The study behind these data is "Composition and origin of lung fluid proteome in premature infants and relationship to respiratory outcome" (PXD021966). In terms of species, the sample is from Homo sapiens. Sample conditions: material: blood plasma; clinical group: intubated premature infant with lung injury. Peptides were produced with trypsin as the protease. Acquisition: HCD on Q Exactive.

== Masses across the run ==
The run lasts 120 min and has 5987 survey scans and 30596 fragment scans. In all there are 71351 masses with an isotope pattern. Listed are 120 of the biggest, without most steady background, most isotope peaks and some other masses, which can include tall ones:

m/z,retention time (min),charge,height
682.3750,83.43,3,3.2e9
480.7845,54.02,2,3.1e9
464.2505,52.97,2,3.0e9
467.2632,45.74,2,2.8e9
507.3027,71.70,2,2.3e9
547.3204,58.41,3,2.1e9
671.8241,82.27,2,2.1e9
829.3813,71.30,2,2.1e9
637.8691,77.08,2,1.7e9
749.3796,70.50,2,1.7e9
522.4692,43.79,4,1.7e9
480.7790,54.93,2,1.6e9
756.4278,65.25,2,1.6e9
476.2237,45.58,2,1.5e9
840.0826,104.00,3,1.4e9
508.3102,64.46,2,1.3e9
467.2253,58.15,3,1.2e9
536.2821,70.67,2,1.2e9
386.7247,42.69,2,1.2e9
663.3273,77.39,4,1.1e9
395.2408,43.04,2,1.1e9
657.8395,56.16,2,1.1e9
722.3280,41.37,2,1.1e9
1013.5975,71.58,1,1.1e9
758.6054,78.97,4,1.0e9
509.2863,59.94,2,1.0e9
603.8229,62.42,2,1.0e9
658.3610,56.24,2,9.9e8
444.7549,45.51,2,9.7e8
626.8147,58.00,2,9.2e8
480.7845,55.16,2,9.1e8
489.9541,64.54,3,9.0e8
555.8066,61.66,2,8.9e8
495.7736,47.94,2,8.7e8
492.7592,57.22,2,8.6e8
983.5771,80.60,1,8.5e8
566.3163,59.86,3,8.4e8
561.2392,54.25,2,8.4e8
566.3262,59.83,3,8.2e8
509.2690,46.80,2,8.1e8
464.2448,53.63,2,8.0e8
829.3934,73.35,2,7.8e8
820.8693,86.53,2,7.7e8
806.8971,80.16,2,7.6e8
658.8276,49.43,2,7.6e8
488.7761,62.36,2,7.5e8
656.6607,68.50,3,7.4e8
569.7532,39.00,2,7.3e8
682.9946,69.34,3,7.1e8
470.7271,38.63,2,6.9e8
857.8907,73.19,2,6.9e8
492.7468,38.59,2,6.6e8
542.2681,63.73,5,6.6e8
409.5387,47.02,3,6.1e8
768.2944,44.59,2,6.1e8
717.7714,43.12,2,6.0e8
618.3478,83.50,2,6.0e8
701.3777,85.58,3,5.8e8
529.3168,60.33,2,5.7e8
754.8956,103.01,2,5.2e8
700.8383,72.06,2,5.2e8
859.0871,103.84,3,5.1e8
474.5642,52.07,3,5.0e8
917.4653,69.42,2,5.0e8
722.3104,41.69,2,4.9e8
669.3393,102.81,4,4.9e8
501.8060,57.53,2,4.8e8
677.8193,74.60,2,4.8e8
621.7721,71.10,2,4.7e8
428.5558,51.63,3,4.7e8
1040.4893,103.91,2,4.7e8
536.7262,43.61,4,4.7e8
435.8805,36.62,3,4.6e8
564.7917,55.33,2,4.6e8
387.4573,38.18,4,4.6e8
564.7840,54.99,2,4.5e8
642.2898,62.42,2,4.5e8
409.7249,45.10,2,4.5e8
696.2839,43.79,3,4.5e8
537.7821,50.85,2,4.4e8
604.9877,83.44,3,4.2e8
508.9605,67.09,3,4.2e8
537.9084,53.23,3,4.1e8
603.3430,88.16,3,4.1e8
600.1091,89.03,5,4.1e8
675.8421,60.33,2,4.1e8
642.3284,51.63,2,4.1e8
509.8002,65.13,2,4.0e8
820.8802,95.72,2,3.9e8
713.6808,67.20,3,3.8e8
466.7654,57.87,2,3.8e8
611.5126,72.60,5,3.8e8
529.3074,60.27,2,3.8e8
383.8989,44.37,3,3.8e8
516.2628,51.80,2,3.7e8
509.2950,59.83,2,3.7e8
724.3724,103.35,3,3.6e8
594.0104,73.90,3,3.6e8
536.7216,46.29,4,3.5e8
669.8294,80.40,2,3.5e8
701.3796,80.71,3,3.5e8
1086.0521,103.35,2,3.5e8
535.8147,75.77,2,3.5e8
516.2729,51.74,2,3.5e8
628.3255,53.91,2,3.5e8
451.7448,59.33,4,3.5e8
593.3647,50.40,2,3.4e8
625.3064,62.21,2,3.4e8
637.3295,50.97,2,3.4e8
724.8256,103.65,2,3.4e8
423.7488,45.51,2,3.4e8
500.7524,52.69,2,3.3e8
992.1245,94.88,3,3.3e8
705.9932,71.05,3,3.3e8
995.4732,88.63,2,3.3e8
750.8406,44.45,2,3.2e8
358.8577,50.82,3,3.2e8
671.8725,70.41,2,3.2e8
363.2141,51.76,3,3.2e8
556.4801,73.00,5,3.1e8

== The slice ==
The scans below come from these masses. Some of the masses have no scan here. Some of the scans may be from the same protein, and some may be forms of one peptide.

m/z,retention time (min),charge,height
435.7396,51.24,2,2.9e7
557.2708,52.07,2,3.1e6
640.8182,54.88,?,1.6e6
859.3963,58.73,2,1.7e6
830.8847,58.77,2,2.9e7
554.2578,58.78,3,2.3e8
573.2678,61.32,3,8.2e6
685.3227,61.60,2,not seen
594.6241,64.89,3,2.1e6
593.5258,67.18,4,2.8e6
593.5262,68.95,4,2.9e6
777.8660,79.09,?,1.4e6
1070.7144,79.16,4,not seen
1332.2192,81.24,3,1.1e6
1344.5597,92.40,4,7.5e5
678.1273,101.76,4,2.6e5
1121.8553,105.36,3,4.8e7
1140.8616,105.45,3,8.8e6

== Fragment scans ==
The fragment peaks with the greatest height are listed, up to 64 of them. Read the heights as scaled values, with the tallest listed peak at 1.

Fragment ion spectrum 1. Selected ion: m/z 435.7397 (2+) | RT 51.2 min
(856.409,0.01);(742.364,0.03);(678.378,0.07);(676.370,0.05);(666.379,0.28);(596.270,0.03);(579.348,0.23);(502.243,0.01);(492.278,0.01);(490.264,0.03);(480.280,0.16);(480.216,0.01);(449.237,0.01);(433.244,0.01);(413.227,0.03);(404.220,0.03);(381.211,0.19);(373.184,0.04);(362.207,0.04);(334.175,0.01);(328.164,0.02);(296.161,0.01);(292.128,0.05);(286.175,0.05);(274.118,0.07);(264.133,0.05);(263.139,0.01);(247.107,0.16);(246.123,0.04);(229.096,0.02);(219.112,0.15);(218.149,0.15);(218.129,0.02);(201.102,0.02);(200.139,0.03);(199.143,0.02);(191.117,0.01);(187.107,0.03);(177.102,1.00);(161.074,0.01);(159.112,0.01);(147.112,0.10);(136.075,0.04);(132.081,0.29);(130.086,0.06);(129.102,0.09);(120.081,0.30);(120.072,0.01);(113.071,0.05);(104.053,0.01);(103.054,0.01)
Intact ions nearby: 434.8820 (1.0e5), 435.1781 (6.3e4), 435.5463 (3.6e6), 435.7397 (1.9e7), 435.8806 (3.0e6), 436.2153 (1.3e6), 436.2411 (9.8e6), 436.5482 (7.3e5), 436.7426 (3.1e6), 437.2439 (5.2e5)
Possible identities:
1) [Carbamidomethyl]-FSVVYAK (confidence 0.70)
2) something else (confidence 0.30)
Peaks accounted for:
120.081 → immonium F
129.102 → y1-H2O+
130.086 → y1-NH3+
136.075 → immonium Y
147.112 → y1+
159.112 → SV-CO internal
177.102 → a1+
187.107 → SV internal
199.143 → VV internal
200.139 → y2-H2O+
218.149 → y2+
263.139 → VY internal
264.133 → a2+
274.118 → b2-H2O+
286.175 → SVV internal
292.128 → b2+
334.175 → VYA internal
362.207 → VVY internal
373.184 → b3-H2O+
381.211 → y3+
433.244 → VVYA internal
449.237 → SVVY internal
480.280 → y4+
490.264 → b4+
579.348 → y5+
666.379 → y6+

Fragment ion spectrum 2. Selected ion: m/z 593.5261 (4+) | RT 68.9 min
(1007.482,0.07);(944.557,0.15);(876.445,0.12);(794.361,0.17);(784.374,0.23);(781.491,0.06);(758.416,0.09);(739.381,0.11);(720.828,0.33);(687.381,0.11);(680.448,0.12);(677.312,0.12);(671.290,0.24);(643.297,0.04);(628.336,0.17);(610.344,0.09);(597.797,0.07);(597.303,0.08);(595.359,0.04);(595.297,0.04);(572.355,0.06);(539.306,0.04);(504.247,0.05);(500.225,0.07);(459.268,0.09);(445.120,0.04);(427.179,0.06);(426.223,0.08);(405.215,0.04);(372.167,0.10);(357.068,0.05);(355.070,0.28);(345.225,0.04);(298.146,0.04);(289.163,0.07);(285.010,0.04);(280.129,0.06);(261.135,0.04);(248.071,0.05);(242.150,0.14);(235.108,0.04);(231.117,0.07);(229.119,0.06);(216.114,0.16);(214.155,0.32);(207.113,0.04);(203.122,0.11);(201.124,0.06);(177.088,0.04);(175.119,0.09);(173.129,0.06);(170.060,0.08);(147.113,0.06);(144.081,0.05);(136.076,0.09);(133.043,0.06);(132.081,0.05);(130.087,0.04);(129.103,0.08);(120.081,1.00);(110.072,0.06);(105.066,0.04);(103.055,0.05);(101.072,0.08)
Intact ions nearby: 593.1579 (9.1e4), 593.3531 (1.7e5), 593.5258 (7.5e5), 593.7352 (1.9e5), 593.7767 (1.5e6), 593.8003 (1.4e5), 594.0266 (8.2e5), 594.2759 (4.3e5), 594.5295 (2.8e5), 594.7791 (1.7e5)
Possible identities:
1) [Carbamidomethyl]-WQQGNIFSC[Carbamidomethyl]SVMHEALHNR (confidence 0.75)
2) something else (confidence 0.25)
Peaks accounted for:
101.072 → immonium Q
110.072 → immonium H
120.081 → immonium F
133.043 → immonium C(cam)
175.119 → y1+
203.122 → VM-CO internal
207.113 → FS-CO internal
216.114 → a1+
231.117 → VM internal
235.108 → FS internal
248.071 → SC[Carbamidomethyl] internal
289.163 → y2+
372.167 → b2+
426.223 → y3+
500.225 → b3+
504.247 → y8++
539.306 → y4+
610.344 → y5+
643.297 → a5+
671.290 → b5+
677.312 → y11++
720.828 → y12++
739.381 → y6+
784.374 → b6+
794.361 → y13++
876.445 → y7+
1007.482 → y8+

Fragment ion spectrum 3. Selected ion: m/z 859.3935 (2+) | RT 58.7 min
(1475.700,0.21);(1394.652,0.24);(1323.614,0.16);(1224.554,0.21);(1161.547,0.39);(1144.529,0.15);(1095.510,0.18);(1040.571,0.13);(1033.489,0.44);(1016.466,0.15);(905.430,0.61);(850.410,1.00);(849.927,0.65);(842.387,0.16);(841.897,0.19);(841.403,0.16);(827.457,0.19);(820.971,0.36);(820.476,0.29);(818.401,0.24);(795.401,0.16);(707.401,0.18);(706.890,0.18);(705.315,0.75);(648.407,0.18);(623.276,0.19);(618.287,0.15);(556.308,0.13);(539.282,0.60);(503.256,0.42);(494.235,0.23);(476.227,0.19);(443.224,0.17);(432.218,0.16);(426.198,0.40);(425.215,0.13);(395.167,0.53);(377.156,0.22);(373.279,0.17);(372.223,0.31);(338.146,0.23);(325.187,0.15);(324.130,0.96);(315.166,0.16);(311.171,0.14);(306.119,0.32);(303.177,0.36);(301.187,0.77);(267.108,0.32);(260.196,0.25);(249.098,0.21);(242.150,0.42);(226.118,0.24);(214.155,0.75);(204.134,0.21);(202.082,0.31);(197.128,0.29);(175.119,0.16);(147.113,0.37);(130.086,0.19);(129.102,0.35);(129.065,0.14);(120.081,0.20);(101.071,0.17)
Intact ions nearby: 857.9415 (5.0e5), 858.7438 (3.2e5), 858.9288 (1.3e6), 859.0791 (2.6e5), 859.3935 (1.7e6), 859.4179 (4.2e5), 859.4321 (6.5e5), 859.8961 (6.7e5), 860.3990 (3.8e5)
Possible identities:
1) EH[Carbamidomethyl]AVEGDC[Carbamidomethyl]DFQLLK (confidence 0.40)
2) [Carbamidomethyl]-EHAVEGDC[Carbamidomethyl]DFQLLK (confidence 0.30)
3) E[Carbamidomethyl]HAVEGDC[Carbamidomethyl]DFQLLK (confidence 0.05)
4) something else (confidence 0.25)
The doubt is over which residue is modified.
Peaks accounted for, taking the likeliest candidate:
101.071 → immonium Q
120.081 → immonium F
129.102 → y1-H2O+
130.086 → y1-NH3+
147.113 → y1+
260.196 → y2+
306.119 → b2-H2O+
324.130 → b2+
373.279 → y3+
377.156 → b3-H2O+
395.167 → b3+
476.227 → b4-H2O+
494.235 → b4+
623.276 → b5+
648.407 → y5+
1095.510 → y9+
1224.554 → y10+
1323.614 → y11+
1394.652 → y12+

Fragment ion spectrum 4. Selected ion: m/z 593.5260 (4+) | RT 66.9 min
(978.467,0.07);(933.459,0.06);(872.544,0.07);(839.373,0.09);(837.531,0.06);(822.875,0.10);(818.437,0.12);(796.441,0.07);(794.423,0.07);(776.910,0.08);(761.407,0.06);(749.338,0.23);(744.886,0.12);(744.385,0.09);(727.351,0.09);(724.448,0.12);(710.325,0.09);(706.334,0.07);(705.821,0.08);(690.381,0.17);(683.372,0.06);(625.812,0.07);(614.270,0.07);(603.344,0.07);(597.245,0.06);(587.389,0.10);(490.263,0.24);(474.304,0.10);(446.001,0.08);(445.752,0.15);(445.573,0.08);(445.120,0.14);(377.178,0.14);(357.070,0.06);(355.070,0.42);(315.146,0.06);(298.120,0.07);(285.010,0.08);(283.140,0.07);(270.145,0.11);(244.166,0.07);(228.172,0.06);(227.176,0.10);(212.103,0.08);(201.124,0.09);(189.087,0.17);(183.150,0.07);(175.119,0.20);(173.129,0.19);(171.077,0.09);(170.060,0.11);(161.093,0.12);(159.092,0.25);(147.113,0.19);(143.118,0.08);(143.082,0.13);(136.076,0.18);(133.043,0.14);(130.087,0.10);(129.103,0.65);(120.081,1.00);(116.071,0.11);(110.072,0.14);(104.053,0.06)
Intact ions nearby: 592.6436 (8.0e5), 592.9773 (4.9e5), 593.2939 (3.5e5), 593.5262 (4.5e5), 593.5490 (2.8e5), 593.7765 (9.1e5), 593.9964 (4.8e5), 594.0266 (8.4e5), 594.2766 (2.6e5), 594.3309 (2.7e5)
Possible identities:
1) WQQGNIFSC[Carbamidomethyl]SVMHEALH[Carbamidomethyl]NR (confidence 0.15)
2) WQQGNIFSC[Carbamidomethyl]SVMH[Carbamidomethyl]EALHNR (confidence 0.15)
3) something else (confidence 0.70)
The doubt is over which residue is modified.
Peaks accounted for, taking the likeliest candidate:
104.053 → immonium M
110.072 → immonium H
120.081 → immonium F
133.043 → immonium C(cam)
159.092 → immonium W
175.119 → y1+
298.120 → b2-NH3+
315.146 → b2+
597.245 → b5-NH3+
614.270 → b5+
625.812 → y10++
705.821 → y11++
710.325 → b6-NH3+
727.351 → b6+
749.338 → y12++
822.875 → y13++
933.459 → y7+

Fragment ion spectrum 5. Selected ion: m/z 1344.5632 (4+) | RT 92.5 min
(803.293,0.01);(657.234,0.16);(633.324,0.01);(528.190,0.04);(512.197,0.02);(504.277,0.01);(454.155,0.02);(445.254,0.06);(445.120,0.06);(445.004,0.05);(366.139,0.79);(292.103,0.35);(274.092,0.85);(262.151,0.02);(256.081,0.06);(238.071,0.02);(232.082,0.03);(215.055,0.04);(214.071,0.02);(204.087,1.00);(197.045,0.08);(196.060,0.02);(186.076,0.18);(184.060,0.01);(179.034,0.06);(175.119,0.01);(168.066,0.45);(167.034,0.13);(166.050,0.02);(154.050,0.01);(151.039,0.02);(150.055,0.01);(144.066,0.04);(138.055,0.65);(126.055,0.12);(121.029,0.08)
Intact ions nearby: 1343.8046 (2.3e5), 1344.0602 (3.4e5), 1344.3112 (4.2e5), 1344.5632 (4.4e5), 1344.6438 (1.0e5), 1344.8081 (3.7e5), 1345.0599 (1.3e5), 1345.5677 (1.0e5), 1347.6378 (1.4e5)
Possible identities: unassigned

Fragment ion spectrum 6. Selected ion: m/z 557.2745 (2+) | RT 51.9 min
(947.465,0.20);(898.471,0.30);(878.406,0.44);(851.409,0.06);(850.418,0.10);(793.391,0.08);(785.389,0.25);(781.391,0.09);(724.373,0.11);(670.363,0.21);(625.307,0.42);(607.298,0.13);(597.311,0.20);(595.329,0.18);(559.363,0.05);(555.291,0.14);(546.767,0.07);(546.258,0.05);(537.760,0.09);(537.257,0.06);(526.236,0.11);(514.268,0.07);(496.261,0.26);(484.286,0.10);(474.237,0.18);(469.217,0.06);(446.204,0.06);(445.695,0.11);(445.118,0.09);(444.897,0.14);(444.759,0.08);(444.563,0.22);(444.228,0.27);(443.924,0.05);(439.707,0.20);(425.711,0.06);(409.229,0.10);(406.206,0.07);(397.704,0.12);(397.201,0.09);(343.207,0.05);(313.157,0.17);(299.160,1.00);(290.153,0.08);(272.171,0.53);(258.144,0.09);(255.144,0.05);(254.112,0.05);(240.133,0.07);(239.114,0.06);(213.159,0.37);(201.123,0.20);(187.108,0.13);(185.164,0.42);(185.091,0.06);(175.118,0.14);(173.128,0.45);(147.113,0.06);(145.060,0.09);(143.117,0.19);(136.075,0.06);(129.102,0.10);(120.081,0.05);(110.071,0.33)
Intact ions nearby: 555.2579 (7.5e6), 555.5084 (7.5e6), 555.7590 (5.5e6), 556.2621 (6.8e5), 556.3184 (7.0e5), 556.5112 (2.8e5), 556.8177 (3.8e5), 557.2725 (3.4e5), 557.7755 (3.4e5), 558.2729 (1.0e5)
Possible identities:
1) [Carbamidomethyl]-IC[Carbamidomethyl]LDPDAPR (confidence 0.40)
2) something else (confidence 0.60)
Peaks accounted for:
143.117 → a1+
175.118 → y1+
255.144 → y2-NH3+
272.171 → y2+
343.207 → y3+
444.228 → b3+
555.291 → y5+

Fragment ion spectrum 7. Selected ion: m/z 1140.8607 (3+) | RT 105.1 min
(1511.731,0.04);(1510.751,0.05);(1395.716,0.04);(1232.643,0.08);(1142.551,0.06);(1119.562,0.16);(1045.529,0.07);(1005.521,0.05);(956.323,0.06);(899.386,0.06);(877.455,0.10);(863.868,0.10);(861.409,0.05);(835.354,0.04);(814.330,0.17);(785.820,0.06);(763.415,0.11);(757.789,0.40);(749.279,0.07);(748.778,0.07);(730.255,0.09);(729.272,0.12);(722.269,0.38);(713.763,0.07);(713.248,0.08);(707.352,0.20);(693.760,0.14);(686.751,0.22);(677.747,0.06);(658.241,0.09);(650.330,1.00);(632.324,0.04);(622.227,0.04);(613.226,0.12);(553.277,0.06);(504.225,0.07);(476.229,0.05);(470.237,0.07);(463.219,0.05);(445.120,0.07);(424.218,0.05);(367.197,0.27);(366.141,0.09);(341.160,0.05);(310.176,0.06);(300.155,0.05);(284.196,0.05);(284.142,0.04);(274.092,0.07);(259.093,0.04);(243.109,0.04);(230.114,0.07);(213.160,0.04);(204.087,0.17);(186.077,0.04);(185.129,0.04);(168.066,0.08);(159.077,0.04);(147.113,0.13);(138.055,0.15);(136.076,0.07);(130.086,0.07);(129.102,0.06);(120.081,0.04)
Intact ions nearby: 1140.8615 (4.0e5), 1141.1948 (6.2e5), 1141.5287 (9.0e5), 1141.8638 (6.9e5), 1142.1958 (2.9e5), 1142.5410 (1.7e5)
Possible identities: none found

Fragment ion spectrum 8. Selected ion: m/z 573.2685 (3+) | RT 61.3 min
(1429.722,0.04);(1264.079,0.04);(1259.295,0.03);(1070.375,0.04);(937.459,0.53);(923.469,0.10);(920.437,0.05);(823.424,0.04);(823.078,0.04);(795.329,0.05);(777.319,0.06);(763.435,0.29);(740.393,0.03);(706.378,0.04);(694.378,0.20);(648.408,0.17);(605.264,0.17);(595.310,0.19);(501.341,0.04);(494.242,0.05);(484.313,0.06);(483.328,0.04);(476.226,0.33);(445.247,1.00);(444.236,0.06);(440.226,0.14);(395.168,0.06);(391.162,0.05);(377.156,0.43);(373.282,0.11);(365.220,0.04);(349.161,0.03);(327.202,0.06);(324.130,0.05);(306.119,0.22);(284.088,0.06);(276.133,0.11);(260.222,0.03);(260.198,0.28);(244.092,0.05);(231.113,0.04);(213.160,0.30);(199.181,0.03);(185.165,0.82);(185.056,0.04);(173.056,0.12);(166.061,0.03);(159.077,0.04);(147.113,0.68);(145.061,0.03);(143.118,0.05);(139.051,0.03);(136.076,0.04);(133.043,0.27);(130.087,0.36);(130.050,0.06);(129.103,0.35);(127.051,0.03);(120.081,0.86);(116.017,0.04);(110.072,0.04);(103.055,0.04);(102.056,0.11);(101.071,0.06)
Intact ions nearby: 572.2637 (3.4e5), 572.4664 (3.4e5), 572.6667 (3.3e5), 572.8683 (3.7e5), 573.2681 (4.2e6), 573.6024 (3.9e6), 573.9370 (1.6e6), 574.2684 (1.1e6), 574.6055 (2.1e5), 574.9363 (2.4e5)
Possible identities:
1) EH[Carbamidomethyl]AVEGDC[Carbamidomethyl]DFQLLK (confidence 0.50)
2) [Carbamidomethyl]-EHAVEGDC[Carbamidomethyl]DFQLLK (confidence 0.15)
3) E[Carbamidomethyl]HAVEGDC[Carbamidomethyl]DFQLLK (confidence 0.05)
4) something else (confidence 0.30)
The doubt is over which residue is modified.
Peaks accounted for, taking the likeliest candidate:
101.071 → immonium Q
102.056 → a1+
110.072 → immonium H
120.081 → immonium F
129.103 → y1-H2O+
130.087 → y1-NH3+
133.043 → immonium C(cam)
145.061 → GD-CO internal
147.113 → y1+
173.056 → GD internal
260.198 → y2+
276.133 → FQ internal
306.119 → b2-H2O+
324.130 → b2+
373.282 → y3+
377.156 → b3-H2O+
391.162 → DFQ internal
395.168 → b3+
476.226 → b4-H2O+
483.328 → y4-H2O+
484.313 → y4-NH3+
494.242 → b4+
501.341 → y4+
605.264 → b5-H2O+
648.408 → y5+
763.435 → y6+
777.319 → b7-H2O+
795.329 → b7+
923.469 → y7+

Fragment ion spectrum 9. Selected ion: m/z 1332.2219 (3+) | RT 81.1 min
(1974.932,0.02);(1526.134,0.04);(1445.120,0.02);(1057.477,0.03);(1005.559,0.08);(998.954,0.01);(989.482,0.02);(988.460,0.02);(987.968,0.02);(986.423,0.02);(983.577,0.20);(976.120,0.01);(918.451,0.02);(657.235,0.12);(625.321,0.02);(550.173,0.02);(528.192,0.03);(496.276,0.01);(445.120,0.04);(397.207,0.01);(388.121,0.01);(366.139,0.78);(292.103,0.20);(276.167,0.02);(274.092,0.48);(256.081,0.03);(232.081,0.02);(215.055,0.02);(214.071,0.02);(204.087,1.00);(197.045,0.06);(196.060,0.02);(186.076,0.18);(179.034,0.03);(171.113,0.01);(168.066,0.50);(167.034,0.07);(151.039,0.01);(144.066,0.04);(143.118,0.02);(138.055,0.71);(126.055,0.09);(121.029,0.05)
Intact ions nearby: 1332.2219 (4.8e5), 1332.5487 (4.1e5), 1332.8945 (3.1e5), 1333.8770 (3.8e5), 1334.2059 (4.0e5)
Possible identities: no peptide assigned

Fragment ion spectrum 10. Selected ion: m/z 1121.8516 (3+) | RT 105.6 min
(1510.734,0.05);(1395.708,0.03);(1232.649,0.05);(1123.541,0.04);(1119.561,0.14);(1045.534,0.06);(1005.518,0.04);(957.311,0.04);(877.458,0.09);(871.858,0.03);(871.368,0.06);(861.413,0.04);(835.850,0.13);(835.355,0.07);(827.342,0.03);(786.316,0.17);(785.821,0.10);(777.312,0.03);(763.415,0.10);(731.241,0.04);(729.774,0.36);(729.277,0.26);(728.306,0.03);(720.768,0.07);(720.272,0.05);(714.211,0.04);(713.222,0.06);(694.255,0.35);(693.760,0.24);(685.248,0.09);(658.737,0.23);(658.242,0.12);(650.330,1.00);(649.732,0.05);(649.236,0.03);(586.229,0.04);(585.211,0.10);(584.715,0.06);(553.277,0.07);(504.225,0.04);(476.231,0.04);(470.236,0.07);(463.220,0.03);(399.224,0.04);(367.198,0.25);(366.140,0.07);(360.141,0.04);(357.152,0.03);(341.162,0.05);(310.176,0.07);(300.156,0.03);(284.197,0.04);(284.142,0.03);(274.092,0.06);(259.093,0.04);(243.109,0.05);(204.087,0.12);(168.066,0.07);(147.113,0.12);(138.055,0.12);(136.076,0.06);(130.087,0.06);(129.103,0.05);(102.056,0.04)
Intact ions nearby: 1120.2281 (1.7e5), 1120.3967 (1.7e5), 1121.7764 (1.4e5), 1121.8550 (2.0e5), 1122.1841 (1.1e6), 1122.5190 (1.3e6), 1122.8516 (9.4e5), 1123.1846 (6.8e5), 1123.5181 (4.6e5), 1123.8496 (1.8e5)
Possible identities:
1) QPNC[Carbamidomethyl]DDPETEEAALVAIDYINQNLPWGYK (confidence 0.90)
Peaks accounted for:
102.056 → immonium E
129.103 → y1-H2O+
130.087 → y1-NH3+
136.076 → immonium Y
147.113 → y1+
284.197 → ALV internal
300.156 → AID internal
310.176 → y2+
341.162 → PWG internal
357.152 → NQN internal
360.141 → ETE internal
367.198 → y3+
399.224 → VAID internal
463.220 → AIDY internal
470.236 → INQN internal
504.225 → PWGY internal
553.277 → y4+
650.330 → y5+
713.222 → b6-NH3+
763.415 → y6+
877.458 → y7+
1005.518 → y8+
1119.561 → y9+
1232.649 → y10+
1395.708 → y11+
1510.734 → y12+

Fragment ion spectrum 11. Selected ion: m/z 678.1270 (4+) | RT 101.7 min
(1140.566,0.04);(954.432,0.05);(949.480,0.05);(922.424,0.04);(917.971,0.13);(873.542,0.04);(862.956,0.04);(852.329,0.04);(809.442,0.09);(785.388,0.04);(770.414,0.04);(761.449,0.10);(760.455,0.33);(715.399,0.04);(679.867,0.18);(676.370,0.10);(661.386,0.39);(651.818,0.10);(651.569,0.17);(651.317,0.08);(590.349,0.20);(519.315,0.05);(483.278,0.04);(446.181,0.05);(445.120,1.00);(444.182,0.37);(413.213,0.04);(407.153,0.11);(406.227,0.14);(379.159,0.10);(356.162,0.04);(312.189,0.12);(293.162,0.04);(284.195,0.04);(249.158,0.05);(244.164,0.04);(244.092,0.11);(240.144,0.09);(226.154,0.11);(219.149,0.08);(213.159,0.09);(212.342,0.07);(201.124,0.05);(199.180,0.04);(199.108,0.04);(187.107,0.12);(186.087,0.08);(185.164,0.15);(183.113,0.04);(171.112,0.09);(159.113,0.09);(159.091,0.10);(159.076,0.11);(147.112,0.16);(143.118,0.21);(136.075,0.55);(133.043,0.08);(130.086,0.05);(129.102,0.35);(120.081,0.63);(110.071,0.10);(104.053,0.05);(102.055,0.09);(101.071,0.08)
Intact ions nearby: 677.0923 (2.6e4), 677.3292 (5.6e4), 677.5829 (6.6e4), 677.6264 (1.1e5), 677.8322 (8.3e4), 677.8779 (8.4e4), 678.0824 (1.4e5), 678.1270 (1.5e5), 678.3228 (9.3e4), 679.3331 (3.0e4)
Possible identities:
1) DAGYPKPIFKGFGGLTGQIVAALSTAK isolated at M+2 (confidence 0.90)
Peaks accounted for:
101.071 → immonium Q
120.081 → immonium F
129.102 → y1-H2O+
130.086 → y1-NH3+
136.075 → immonium Y
147.112 → y1+
159.076 → a2+
201.124 → y2-NH3+
244.092 → b3+
284.195 → IVA internal
379.159 → a4+
406.227 → y4+
407.153 → b4+
413.213 → b8-NH3++
519.315 → y5+
590.349 → y6+
661.386 → y7+
760.455 → y8+
873.542 → y9+
917.971 → b18++

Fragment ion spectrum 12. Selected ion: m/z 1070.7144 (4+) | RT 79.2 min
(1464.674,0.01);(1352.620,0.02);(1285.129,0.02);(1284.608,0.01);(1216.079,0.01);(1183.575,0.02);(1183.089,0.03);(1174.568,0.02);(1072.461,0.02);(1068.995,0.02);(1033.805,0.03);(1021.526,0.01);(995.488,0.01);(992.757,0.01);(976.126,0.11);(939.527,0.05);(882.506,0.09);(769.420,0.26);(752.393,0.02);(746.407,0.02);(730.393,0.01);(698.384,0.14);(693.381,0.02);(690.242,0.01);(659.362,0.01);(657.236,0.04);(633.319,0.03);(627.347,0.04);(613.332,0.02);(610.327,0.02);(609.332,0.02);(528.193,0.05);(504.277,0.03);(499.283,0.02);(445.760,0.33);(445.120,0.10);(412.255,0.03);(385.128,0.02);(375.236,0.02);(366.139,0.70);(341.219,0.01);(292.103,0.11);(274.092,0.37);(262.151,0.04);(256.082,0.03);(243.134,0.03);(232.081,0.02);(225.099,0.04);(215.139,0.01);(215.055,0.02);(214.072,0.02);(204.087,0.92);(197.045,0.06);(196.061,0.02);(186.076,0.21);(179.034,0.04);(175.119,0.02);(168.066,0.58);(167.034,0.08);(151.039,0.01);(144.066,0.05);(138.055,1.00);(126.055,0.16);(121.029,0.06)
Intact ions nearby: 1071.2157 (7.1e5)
Possible identities:
1) AALAAFNAQNN[Glycan:HexNAc4Hex5NeuAc1]GSNFQLEEISR isolated at M+1 (confidence 0.90)
Peaks accounted for:
138.055 → HexNAc fragment
144.066 → HexNAc fragment
168.066 → HexNAc-2H2O
175.119 → y1+
186.076 → HexNAc-H2O
204.087 → HexNAc
215.139 → LE-CO internal
243.134 → LE internal
262.151 → y2+
274.092 → NeuAc-H2O
292.103 → NeuAc
366.139 → HexHexNAc
375.236 → y3+
504.277 → y4+
528.193 → Hex2HexNAc
633.319 → y5+
657.236 → HexHexNAcNeuAc
659.362 → b7+
730.393 → b8+
746.407 → y6+
1021.526 → y8+
1183.089 → Y0++
1284.608 → Y1++

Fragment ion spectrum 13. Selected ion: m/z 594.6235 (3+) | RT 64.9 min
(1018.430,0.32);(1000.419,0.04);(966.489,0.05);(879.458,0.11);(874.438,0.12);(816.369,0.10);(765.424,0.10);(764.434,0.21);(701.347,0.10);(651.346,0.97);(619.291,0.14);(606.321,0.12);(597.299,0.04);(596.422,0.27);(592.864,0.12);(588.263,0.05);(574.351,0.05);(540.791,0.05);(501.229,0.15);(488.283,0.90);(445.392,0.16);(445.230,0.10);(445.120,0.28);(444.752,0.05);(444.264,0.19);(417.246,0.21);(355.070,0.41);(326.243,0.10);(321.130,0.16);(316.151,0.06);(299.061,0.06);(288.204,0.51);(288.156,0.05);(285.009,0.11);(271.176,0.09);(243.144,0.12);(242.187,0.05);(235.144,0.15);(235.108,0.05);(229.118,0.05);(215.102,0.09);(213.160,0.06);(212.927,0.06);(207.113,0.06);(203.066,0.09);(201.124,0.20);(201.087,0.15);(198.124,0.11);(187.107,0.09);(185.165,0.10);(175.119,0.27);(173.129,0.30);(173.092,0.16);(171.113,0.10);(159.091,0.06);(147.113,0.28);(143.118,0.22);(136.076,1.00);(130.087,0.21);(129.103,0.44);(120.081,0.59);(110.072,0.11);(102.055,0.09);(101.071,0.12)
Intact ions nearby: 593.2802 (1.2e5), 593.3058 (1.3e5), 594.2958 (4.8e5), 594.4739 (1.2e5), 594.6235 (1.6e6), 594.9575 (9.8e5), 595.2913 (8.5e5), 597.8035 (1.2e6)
Possible identities:
1) [Carbamidomethyl]-GKEESLDSDLYAELR (confidence 0.70)
2) something else (confidence 0.30)
Peaks accounted for:
102.055 → immonium E
136.076 → immonium Y
173.092 → AE-CO internal
173.129 → SL-CO internal
175.119 → y1+
201.087 → AE internal
201.124 → SL internal
203.066 → DS internal
207.113 → YA-CO internal
229.118 → LD internal
235.108 → YA internal
243.144 → b2+
271.176 → y2-NH3+
288.204 → y2+
316.151 → SLD internal
417.246 → y3+
488.283 → y4+
501.229 → b4+
588.263 → b5+
651.346 → y5+
701.347 → b6+
764.434 → y6+
816.369 → b7+
879.458 → y7+
966.489 → y8+
1000.419 → b9-H2O+
1018.430 → b9+

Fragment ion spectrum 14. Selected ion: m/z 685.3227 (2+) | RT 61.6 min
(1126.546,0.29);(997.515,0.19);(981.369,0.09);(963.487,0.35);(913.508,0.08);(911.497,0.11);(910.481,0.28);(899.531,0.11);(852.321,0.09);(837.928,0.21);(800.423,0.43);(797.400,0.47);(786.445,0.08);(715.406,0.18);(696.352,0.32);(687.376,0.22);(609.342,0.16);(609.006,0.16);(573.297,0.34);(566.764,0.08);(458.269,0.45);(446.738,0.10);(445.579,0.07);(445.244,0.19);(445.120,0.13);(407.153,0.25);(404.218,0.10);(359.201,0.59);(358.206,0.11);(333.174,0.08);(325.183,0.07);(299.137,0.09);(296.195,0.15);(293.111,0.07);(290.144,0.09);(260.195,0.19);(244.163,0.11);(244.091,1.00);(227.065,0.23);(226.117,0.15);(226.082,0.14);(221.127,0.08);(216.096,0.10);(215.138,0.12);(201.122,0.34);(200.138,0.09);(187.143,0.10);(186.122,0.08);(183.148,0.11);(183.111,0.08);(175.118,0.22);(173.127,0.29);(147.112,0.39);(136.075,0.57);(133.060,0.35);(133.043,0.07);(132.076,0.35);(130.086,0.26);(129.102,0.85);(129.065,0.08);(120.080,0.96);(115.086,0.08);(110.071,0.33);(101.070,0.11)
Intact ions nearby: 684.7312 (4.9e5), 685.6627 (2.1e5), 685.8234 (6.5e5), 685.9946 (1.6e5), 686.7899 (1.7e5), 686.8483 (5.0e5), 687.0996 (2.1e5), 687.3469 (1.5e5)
Possible identities:
1) DQYYNIDVPSR (confidence 0.99)
Peaks accounted for:
101.070 → immonium Q
136.075 → immonium Y
175.118 → y1+
216.096 → a2+
226.082 → b2-H2O+
227.065 → b2-NH3+
244.091 → b2+
359.201 → y3+
407.153 → b3+
458.269 → y4+
573.297 → y5+
800.423 → y7+
963.487 → y8+
1126.546 → y9+

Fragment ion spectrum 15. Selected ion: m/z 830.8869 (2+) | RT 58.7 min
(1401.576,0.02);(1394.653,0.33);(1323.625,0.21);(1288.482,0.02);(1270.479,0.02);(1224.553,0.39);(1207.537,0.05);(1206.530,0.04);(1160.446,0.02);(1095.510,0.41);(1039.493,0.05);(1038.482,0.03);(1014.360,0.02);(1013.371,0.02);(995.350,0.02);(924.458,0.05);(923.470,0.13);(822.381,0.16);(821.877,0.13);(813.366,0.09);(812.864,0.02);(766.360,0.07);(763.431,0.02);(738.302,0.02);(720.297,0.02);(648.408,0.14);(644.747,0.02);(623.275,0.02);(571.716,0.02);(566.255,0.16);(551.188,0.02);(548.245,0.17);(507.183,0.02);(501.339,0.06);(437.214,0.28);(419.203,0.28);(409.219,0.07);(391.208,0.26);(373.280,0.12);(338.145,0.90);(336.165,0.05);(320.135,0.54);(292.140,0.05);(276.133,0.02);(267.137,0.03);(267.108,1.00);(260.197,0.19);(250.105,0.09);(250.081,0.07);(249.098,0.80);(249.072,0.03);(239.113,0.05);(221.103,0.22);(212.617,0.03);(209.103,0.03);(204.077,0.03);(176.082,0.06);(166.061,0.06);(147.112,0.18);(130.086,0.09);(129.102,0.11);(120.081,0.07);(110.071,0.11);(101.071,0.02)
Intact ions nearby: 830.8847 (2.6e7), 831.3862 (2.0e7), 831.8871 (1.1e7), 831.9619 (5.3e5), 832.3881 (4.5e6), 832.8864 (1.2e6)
Possible identities:
1) EHAVEGDC[Carbamidomethyl]DFQLLK (confidence 0.99)
Peaks accounted for:
101.071 → immonium Q
110.071 → immonium H
120.081 → immonium F
129.102 → y1-H2O+
130.086 → y1-NH3+
147.112 → y1+
209.103 → HA internal
239.113 → a2+
249.098 → b2-H2O+
260.197 → y2+
267.108 → b2+
276.133 → FQ internal
320.135 → b3-H2O+
338.145 → b3+
373.280 → y3+
409.219 → a4+
419.203 → b4-H2O+
437.214 → b4+
501.339 → y4+
507.183 → b9++
548.245 → b5-H2O+
551.188 → C[Carbamidomethyl]DFQ internal
566.255 → b5+
571.716 → b10-H2O++
623.275 → b6+
644.747 → b11++
648.408 → y5+
720.297 → b7-H2O+
738.302 → b7+
763.431 → y6+
766.360 → y13++
821.877 → prec-H2O++
822.381 → prec-NH3++
923.470 → y7+
995.350 → b9-H2O+
1013.371 → b9+
1038.482 → y8+
1095.510 → y9+
1206.530 → y10-H2O+
1207.537 → y10-NH3+
1224.553 → y10+
1270.479 → b11-H2O+
1288.482 → b11+
1323.625 → y11+
1394.653 → y12+
1401.576 → b12+

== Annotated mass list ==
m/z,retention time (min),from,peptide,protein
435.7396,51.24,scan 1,[Carbamidomethyl]-FSVVYAK (uncertain),"AHSG, if the peptide is right"
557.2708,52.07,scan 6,[Carbamidomethyl]-IC[Carbamidomethyl]LDPDAPR (only a guess),"PPBP, if the peptide is right"
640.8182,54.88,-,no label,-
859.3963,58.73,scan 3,EH[Carbamidomethyl]AVEGDC[Carbamidomethyl]DFQLLK (only a guess),"AHSG, if the peptide is right"
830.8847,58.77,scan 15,EHAVEGDC[Carbamidomethyl]DFQLLK,AHSG
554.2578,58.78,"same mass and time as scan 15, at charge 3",EHAVEGDC[Carbamidomethyl]DFQLLK,AHSG
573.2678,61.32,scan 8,EH[Carbamidomethyl]AVEGDC[Carbamidomethyl]DFQLLK (only a guess),"AHSG, if the peptide is right"
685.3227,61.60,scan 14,DQYYNIDVPSR,PRG4
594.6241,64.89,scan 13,[Carbamidomethyl]-GKEESLDSDLYAELR (uncertain),"PPBP, if the peptide is right"
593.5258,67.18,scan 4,WQQGNIFSC[Carbamidomethyl]SVMHEALH[Carbamidomethyl]NR (only a guess),"IGHG3, if the peptide is right"
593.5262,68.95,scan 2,[Carbamidomethyl]-WQQGNIFSC[Carbamidomethyl]SVMHEALHNR (uncertain),"IGHG3, if the peptide is right"
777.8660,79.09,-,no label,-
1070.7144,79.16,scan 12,AALAAFNAQNN[Glycan:HexNAc4Hex5NeuAc1]GSNFQLEEISR isolated at M+1,AHSG
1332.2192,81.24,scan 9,no label,-
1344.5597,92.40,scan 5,no label,-
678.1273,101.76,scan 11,DAGYPKPIFKGFGGLTGQIVAALSTAK isolated at M+2,PRG4
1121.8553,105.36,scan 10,QPNC[Carbamidomethyl]DDPETEEAALVAIDYINQNLPWGYK,AHSG
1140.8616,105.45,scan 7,no label,-

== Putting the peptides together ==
- Scans 10, 12 and 15: 3 peptides of Alpha-2-HS-glycoprotein (AHSG, P02765). These scans cover residues 29-57, 107-120 and 166-187 of its 367 residues. Scans 1, 3 and 8 may belong here too.
- Scans 11 and 14: 2 peptides of Proteoglycan 4 (PRG4, Q92954). These scans cover residues 1225-1251 and 1373-1383 of its 1404 residues.